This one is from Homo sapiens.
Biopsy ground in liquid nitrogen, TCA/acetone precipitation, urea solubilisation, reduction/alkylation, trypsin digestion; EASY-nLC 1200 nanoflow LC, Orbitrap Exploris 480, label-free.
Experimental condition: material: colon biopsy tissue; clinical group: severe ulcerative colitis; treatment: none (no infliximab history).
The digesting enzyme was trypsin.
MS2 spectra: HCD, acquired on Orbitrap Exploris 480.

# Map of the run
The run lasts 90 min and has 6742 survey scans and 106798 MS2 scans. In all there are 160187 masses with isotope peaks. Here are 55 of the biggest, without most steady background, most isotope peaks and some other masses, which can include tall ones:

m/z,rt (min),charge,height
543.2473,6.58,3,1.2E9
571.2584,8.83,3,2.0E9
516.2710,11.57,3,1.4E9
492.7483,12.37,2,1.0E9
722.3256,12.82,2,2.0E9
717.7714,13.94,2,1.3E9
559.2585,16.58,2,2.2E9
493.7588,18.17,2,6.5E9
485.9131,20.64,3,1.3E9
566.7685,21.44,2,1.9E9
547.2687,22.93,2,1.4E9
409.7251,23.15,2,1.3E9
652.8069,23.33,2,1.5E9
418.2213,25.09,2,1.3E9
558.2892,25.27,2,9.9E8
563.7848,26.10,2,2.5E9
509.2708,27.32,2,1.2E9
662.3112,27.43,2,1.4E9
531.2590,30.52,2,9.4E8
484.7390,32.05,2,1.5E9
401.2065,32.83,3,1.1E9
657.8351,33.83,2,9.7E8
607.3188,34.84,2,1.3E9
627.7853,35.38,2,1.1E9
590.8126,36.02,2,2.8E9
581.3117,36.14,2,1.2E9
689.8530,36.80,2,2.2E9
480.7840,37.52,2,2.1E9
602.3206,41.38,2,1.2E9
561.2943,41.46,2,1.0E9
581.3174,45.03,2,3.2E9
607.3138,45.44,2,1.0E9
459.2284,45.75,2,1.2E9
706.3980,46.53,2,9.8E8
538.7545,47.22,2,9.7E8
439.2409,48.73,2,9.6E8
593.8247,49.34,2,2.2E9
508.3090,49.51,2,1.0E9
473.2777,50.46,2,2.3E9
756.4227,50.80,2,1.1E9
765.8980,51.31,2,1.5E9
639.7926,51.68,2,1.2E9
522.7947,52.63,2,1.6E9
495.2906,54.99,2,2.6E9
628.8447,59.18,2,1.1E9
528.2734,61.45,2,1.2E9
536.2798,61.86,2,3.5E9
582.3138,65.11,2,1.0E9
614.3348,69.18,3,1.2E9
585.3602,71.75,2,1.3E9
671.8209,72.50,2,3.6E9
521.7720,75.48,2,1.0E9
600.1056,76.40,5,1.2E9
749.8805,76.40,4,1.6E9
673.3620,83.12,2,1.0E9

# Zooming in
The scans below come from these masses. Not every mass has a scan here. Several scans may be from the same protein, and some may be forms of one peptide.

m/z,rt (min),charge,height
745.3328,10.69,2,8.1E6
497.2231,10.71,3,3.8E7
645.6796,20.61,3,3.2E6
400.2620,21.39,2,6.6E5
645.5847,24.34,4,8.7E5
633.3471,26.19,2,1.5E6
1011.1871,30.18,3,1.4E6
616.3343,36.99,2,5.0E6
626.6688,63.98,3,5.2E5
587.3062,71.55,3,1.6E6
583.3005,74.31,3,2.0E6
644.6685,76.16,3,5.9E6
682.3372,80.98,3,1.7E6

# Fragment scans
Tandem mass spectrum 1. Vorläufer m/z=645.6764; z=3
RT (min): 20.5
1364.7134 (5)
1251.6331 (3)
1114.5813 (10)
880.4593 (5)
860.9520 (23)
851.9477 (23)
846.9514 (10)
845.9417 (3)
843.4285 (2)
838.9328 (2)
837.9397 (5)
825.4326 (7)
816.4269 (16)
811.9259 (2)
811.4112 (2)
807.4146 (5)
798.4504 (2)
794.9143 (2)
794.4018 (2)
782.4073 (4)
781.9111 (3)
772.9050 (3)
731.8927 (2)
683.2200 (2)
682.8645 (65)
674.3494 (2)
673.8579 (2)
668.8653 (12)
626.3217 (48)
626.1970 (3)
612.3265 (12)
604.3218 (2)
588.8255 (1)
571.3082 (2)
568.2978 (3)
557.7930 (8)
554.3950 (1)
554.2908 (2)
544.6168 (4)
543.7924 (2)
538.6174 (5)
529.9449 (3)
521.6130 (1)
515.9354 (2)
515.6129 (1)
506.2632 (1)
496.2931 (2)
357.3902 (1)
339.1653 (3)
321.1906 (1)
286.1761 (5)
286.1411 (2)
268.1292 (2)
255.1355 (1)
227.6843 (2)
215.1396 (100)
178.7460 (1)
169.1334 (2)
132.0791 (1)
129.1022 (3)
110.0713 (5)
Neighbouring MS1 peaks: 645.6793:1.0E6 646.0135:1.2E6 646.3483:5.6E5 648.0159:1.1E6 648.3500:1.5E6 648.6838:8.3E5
Assignments:
215.1396 y2
286.1761 y3
571.3082 y6
496.2931 b4
880.4593 b7
1114.5813 b9
557.7930 b9++
1251.6331 b10
626.3217 b10++
1364.7134 b11
682.8645 b11++
781.9111 b13++
825.4326 b14++
860.9520 b15++
673.8579 b11-H2O++
674.3494 b11-NH3++
772.9050 b13-H2O++
816.4269 b14-H2O++
851.9477 b15-H2O++
268.1292 int(PTS-H2O)
286.1411 int(PTS)
110.0713 H immonium
782.4073 b13++ M+1
Proposed sequence: RPLEQQQPHHIPTSAPV 99%
From: LIM and SH3 domain protein 1 (LASP1, Q14847)

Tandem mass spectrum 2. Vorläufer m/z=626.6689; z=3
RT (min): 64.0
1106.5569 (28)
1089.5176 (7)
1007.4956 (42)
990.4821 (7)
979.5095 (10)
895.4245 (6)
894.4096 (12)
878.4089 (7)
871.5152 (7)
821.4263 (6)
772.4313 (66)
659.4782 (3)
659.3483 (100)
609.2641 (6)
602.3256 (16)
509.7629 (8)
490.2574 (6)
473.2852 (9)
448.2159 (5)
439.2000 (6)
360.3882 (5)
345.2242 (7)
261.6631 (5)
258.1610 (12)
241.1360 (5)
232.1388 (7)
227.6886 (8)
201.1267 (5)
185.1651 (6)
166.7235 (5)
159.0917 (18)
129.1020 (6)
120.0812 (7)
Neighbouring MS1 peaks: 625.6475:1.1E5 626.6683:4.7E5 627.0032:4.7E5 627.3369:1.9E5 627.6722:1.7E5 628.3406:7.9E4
Assignments:
232.1388 y2
345.2242 y3
473.2852 y4
602.3256 y5
659.3483 y6
772.4313 y7
894.4096 b7
1007.4956 b8
1106.5569 b9
439.2000 b7-NH3++
258.1610 a2
159.0917 W immonium
Proposed sequence: WVLNHEDLVLGEQIGR 99%
From: Tyrosine-protein kinase Fes/Fps (FES, P07332)

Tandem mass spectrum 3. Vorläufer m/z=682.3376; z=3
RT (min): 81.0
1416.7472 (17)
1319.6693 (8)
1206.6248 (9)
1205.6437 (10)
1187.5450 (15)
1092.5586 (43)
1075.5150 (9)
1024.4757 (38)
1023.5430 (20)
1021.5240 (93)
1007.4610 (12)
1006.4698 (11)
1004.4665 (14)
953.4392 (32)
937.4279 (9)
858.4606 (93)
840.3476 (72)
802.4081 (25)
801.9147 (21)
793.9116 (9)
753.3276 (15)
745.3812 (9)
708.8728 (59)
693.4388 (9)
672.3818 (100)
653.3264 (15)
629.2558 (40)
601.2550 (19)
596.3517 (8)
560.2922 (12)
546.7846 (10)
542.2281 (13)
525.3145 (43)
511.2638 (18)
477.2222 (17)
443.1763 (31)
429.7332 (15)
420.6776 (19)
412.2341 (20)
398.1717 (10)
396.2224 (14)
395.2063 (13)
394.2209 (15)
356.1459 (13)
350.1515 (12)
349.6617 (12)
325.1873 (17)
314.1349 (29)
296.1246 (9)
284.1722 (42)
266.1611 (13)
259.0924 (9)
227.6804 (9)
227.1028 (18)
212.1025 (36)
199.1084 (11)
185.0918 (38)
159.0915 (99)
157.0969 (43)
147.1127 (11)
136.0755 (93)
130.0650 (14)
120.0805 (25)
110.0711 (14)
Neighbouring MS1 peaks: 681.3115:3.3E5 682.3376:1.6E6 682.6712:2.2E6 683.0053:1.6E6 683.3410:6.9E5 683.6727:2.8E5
Assignments:
147.1127 y1
284.1722 y2
412.2341 y3
525.3145 y4
672.3818 y5
858.4606 y6
429.7332 y6++
1021.5240 y7
511.2638 y7++
1092.5586 y8
546.7846 y8++
1205.6437 y9
1416.7472 y11
708.8728 y11++
801.9147 y12++
653.3264 y15+++
185.0918 b2
314.1349 b3
443.1763 b4
629.2558 b5
840.3476 b7
953.4392 b8
1024.4757 b9
1187.5450 b10
266.1611 y2-H2O
394.2209 y3-H2O
395.2063 y3-NH3
296.1246 b3-H2O
1006.4698 b9-H2O
157.0969 a2
199.1084 int(PE-CO)
212.1025 int(PN)
227.1028 int(PE)
259.0924 int(EE)
325.1873 int(PNL)
350.1515 int(YW)
356.1459 int(PEE)
396.2224 int(PNLA)
110.0711 H immonium
120.0805 F immonium
136.0755 Y immonium
159.0915 W immonium
Proposed sequence: SPEEWPNLAYWFIQHK 80% / PSEEWPNLAYWFIQHK 20%
Two adjacent residues could be the other way round.
From: AMP deaminase 3 (AMPD3, Q01432), if the peptide is right

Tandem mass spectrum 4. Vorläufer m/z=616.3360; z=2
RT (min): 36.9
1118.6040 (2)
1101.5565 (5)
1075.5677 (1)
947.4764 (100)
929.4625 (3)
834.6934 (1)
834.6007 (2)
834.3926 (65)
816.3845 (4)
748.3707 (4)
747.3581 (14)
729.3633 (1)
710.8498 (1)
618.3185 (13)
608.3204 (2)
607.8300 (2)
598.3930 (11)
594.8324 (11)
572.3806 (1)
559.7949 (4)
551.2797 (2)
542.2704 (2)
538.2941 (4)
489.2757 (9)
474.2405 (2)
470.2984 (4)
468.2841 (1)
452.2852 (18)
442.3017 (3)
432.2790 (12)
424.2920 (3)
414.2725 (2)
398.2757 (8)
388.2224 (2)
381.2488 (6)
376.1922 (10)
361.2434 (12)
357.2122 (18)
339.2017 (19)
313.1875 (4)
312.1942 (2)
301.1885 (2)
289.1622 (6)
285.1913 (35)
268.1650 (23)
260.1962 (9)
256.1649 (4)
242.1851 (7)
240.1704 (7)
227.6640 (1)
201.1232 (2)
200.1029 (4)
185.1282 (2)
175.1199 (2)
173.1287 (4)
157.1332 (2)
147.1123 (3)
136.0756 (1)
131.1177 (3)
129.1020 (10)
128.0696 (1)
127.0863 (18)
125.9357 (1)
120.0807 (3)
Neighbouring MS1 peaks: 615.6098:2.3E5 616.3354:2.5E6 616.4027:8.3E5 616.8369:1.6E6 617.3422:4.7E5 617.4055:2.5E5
Assignments:
175.1199 y1
289.1622 y3
376.1922 y4
489.2757 y5
618.3185 y6
747.3581 y7
834.3926 y8
947.4764 y9
474.2405 y9++
559.7949 y10++
285.1913 b2
398.2757 b3
816.3845 y8-H2O
929.4625 y9-H2O
1101.5565 y10-NH3
551.2797 y10-NH3++
268.1650 b2-NH3
381.2488 b3-NH3
468.2841 b4-NH3
173.1287 int(LS-CO)
201.1232 int(LS)
Proposed sequence: LK[Carbamyl]LSEELSGGR 85%
From: Actin-related protein 3 (ACTR3, P61158)

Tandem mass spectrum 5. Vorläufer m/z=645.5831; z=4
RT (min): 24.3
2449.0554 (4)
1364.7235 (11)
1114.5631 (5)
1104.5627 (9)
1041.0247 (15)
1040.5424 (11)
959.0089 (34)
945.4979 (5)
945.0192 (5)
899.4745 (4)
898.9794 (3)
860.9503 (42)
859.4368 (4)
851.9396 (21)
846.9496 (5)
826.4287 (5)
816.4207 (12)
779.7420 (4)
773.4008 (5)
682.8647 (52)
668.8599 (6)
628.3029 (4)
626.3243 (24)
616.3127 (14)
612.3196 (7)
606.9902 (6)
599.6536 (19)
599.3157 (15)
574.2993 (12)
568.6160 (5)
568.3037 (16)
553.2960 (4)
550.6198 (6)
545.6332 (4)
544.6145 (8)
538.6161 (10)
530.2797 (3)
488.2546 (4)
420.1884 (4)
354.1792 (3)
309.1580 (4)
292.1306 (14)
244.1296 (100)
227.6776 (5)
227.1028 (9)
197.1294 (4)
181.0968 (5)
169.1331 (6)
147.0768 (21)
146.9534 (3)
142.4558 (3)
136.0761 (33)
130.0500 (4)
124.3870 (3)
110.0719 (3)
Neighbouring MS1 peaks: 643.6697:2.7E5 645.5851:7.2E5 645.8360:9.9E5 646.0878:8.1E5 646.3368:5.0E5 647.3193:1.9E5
Against scan 1, this peptide measures about 644.30 Da heavier. The peaks in common include that scan's b10++, b11, b11++ and b15++. Moved by the same mass: that scan's y2 to 859.4368 (y7 here).
Assignments:
147.0768 y1
244.1296 y2
859.4368 y7
626.3243 b10++
1364.7235 b11
682.8647 b11++
550.6198 b14+++
860.9503 b15++
574.2993 b15+++
959.0089 b17++
1040.5424 b18++
1104.5627 b19++
130.0500 y1-NH3
227.1028 y2-NH3
354.1792 y3-H2O
773.4008 b13-NH3++
816.4207 b14-H2O++
851.9396 b15-H2O++
169.1331 int(PV-CO)
197.1294 int(PV)
292.1306 int(YQ)
420.1884 int(YQQ)
488.2546 int(PVYQ)
553.2960 int(PTSAPV)
616.3127 int(PVYQQ)
110.0719 H immonium
136.0761 Y immonium
Proposed sequence: RPLEQQQPHHIPTSAPVYQQPQ 90%
From: LIM and SH3 domain protein 1 (LASP1, Q14847)

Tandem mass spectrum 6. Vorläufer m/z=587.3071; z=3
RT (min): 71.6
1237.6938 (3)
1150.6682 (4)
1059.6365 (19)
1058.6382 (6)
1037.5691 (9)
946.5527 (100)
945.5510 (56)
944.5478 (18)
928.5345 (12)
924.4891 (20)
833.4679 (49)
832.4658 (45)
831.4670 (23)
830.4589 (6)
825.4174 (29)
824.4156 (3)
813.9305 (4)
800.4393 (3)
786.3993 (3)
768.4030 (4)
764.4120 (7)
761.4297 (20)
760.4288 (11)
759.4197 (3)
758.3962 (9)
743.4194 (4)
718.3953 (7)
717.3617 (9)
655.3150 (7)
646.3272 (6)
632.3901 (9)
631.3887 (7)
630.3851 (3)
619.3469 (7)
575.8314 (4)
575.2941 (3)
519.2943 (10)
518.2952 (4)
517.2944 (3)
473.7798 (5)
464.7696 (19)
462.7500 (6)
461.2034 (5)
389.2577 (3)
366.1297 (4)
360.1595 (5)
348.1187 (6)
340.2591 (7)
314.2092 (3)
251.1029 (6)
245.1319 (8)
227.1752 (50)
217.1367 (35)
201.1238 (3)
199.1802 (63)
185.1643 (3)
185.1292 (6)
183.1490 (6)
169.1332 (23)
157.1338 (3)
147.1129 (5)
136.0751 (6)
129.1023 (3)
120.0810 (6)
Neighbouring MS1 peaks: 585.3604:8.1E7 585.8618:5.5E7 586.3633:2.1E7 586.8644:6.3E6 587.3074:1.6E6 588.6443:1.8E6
Assignments:
655.3150 y5
768.4030 y6
825.4174 y7
924.4891 y8
462.7500 y8++
1037.5691 y9
519.2943 y9++
1150.6682 y10
575.8314 y10++
1237.6938 y11
619.3469 y11++
758.3962 y13++
245.1319 b2
360.1595 b3
217.1367 a2
136.0751 Y immonium
Proposed sequence: LMDYSLLVGIHDVER 99%
From: Phosphatidylinositol 5-phosphate 4-kinase type-2 alpha (PIP4K2A, P48426)

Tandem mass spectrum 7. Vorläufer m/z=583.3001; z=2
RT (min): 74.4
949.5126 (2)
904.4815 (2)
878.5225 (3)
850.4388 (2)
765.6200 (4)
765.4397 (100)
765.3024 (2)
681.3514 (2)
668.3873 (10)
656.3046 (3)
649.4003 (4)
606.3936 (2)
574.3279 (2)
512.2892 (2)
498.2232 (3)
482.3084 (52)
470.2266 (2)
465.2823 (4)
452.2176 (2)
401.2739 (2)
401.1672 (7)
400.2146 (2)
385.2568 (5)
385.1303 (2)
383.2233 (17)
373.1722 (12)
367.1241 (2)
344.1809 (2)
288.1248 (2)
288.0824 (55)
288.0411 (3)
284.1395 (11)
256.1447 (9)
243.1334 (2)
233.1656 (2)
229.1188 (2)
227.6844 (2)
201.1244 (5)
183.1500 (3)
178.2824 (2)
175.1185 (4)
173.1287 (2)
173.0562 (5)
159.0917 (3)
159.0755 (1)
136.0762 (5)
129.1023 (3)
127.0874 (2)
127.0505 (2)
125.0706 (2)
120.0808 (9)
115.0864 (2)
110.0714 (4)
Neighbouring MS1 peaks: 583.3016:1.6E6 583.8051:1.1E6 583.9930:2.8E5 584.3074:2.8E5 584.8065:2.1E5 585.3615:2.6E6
Assignments:
175.1185 y1
385.2568 y3
482.3084 y4
668.3873 y5
765.4397 y6
383.2233 y6++
878.5225 y7
173.0562 b2
288.0824 b3
401.1672 b4
498.2232 b5
465.2823 y4-NH3
373.1722 a4
470.2266 a5
201.1244 int(DL-CO)
229.1188 int(DL)
256.1447 int(PW-CO)
284.1395 int(PW)
159.0917 W immonium
Proposed sequence: N[Deamidated]GDLPWPPLR 99%
From: Dihydrofolate reductase (DHFR, P00374)

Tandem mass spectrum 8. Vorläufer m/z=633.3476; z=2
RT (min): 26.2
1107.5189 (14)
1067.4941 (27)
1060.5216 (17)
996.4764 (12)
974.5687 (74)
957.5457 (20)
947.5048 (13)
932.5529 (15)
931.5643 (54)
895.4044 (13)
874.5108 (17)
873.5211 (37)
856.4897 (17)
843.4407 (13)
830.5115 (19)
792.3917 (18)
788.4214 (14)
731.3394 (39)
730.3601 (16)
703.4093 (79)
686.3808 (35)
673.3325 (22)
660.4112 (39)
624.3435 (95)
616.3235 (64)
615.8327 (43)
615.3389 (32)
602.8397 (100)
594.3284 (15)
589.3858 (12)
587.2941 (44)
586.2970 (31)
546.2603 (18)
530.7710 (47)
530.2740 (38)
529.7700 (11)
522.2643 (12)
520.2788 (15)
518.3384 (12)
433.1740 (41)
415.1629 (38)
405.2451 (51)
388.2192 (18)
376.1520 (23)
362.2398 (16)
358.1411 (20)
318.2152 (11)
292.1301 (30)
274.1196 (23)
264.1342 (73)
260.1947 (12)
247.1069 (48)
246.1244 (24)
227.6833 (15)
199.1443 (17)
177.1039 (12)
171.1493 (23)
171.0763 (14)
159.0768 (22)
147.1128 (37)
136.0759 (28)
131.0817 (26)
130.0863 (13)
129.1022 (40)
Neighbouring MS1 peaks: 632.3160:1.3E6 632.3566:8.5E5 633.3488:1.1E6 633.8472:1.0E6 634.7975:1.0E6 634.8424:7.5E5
Assignments:
147.1128 y1
318.2152 y2
405.2451 y3
518.3384 y4
703.4093 y6
873.5211 y8
974.5687 y9
292.1301 b2
129.1022 y1-H2O
130.0863 y1-NH3
388.2192 y3-NH3
686.3808 y6-NH3
856.4897 y8-NH3
957.5457 y9-NH3
274.1196 b2-H2O
376.1520 b3-NH3
433.1740 b4-NH3
546.2603 b5-NH3
730.3601 b7-H2O
731.3394 b7-NH3
843.4407 b8-H2O
264.1342 a2
624.3435 precursor-H2O++
131.0817 int(TG-CO)
159.0768 int(TG)
136.0759 Y immonium
Proposed sequence: QYTGINAISK[Carbamyl]K 90%
From: Actin-related protein 3 (ACTR3, P61158)

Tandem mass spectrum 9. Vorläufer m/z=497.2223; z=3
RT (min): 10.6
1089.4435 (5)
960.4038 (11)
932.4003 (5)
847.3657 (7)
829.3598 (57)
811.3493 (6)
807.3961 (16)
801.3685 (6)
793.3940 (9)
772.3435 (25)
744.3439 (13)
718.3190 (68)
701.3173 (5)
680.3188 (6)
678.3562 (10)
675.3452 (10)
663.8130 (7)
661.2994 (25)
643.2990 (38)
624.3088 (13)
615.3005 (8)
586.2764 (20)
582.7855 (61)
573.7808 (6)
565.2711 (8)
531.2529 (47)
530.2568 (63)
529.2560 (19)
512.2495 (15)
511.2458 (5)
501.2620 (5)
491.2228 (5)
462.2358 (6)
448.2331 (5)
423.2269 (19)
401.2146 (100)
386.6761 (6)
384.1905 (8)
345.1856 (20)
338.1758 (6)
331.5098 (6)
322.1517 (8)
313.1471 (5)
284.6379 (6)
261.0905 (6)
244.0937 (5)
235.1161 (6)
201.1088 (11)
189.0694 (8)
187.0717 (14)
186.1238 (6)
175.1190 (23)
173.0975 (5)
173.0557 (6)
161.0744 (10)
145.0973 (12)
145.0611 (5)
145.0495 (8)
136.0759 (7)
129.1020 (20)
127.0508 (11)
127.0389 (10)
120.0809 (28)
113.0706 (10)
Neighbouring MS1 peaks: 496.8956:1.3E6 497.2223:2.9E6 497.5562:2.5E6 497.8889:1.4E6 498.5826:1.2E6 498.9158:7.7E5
Assignments:
175.1190 y1
401.2146 y3
201.1088 y3++
530.2568 y4
661.2994 y5
718.3190 y6
847.3657 y7
529.2560 b5
586.2764 b6
643.2990 b7
322.1517 b7++
772.3435 b8
386.6761 b8++
829.3598 b9
960.4038 b10
1089.4435 b11
384.1905 y3-NH3
512.2495 y4-H2O
511.2458 b5-H2O
284.6379 b6-H2O++
313.1471 b7-H2O++
811.3493 b9-H2O
501.2620 a5
615.3005 a7
744.3439 a8
801.3685 a9
491.2228 precursor-H2O+++
127.0508 int(SG-H2O)
145.0611 int(SG)
161.0744 int(MG-CO)
187.0717 int(GE)
189.0694 int(MG)
244.0937 int(GGE)
261.0905 int(ME)
Proposed sequence: RMGPSGGEGMEPER 99%
From: LIM and SH3 domain protein 1 (LASP1, Q14847)

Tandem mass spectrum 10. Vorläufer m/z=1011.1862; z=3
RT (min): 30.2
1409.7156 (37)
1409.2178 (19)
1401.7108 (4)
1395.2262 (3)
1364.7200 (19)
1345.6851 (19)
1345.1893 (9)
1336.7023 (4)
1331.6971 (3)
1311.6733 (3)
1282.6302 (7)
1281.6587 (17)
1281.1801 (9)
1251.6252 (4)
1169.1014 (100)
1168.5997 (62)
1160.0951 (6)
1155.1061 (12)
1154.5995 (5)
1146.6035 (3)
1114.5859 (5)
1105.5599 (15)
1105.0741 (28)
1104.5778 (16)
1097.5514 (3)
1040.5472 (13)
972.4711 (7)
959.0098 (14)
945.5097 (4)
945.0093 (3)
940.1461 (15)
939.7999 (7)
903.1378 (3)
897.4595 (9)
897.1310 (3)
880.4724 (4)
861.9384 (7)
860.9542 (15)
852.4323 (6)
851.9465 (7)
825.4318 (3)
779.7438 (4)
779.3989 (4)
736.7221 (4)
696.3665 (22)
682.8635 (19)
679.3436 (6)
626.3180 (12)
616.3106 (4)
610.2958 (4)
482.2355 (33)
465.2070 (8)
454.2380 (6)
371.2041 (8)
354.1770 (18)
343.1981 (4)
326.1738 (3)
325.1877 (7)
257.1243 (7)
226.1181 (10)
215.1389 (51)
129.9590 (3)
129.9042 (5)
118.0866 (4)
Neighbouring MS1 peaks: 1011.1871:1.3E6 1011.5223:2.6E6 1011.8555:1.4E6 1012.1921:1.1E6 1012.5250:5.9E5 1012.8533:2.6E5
Against scan 5, this peptide measures about 452.23 Da heavier. The peaks in common include that scan's b10++, b11, b11++, b15++, b17++, b18++ and b19++. Shifted by that mass: that scan's y2 to 696.3665 (y6 here), y7 to 1311.6733 (y11 here).
Assignments:
118.0866 y1
215.1389 y2
343.1981 y3
696.3665 y6
1311.6733 y11
880.4724 b7
1114.5859 b9
1251.6252 b10
626.3180 b10++
1364.7200 b11
682.8635 b11++
825.4318 b14++
860.9542 b15++
959.0098 b17++
1040.5472 b18++
1104.5778 b19++
1168.5997 b20++
1345.1893 b23++
1409.2178 b24++
325.1877 y3-H2O
326.1738 y3-NH3
679.3436 y6-NH3
1097.5514 b9-NH3
851.9465 b15-H2O++
852.4323 b15-NH3++
1160.0951 b20-NH3++
226.1181 int(QP)
257.1243 int(QQ)
354.1770 int(QQP)
482.2355 int(QQQP)
616.3106 int(PVYQQ)
1105.0741 b19++ M+1
1169.1014 b20++ M+1
1345.6851 b23++ M+1
1409.7156 b24++ M+1
Proposed sequence: RPLEQQQPHHIPTSAPVYQQPQQQPV 99%
From: LIM and SH3 domain protein 1 (LASP1, Q14847)

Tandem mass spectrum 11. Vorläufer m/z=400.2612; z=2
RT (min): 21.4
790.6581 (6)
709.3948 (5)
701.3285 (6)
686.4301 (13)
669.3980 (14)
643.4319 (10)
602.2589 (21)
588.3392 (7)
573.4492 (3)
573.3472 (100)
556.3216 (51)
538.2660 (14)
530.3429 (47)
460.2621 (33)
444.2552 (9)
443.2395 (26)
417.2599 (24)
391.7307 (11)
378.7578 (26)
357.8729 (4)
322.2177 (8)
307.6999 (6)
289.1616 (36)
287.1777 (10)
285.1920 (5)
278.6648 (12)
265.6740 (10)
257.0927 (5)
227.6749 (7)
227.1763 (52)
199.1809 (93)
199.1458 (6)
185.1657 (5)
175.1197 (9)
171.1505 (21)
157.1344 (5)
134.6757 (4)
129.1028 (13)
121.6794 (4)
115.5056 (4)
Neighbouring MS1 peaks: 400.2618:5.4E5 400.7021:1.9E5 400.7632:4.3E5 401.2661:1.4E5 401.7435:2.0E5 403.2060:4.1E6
Assignments:
175.1197 y1
289.1616 y3
460.2621 y4
573.3472 y5
287.1777 y5++
686.4301 y6
227.1763 b2
443.2395 y4-NH3
556.3216 y5-NH3
278.6648 y5-NH3++
669.3980 y6-NH3
199.1809 a2
285.1920 int(IK[Carbamyl])
Proposed sequence: LLIK[Carbamyl]GGR 90%
From: Isoform LCRMP-4 of Dihydropyrimidinase-related protein 3 (DPYSL3, Q14195-2) (or a close relative)

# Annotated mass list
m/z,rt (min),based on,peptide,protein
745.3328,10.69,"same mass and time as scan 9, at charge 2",RMGPSGGEGMEPER,LASP1
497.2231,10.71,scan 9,RMGPSGGEGMEPER,LASP1
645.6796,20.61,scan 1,RPLEQQQPHHIPTSAPV,LASP1
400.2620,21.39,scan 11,LLIK[Carbamyl]GGR,DPYSL3 (or a close relative)
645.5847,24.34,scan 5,RPLEQQQPHHIPTSAPVYQQPQ,LASP1
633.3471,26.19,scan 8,QYTGINAISK[Carbamyl]K,ACTR3
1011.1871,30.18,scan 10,RPLEQQQPHHIPTSAPVYQQPQQQPV,LASP1
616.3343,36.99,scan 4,LK[Carbamyl]LSEELSGGR,ACTR3
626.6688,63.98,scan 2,WVLNHEDLVLGEQIGR,FES
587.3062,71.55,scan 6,LMDYSLLVGIHDVER,PIP4K2A
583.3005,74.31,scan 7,N[Deamidated]GDLPWPPLR,DHFR
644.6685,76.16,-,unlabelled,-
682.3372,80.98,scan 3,SPEEWPNLAYWFIQHK (uncertain),"AMPD3, if the peptide is right"

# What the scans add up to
- Scans 1, 5, 9 and 10: 4 peptides of LIM and SH3 domain protein 1 (LASP1, Q14847). These scans cover residues 130-143 and 154-179 of its 261 residues.
- Scans 4 and 8: 2 peptides of Actin-related protein 3 (ACTR3, P61158). These scans cover residues 255-265 and 347-357 of its 418 residues.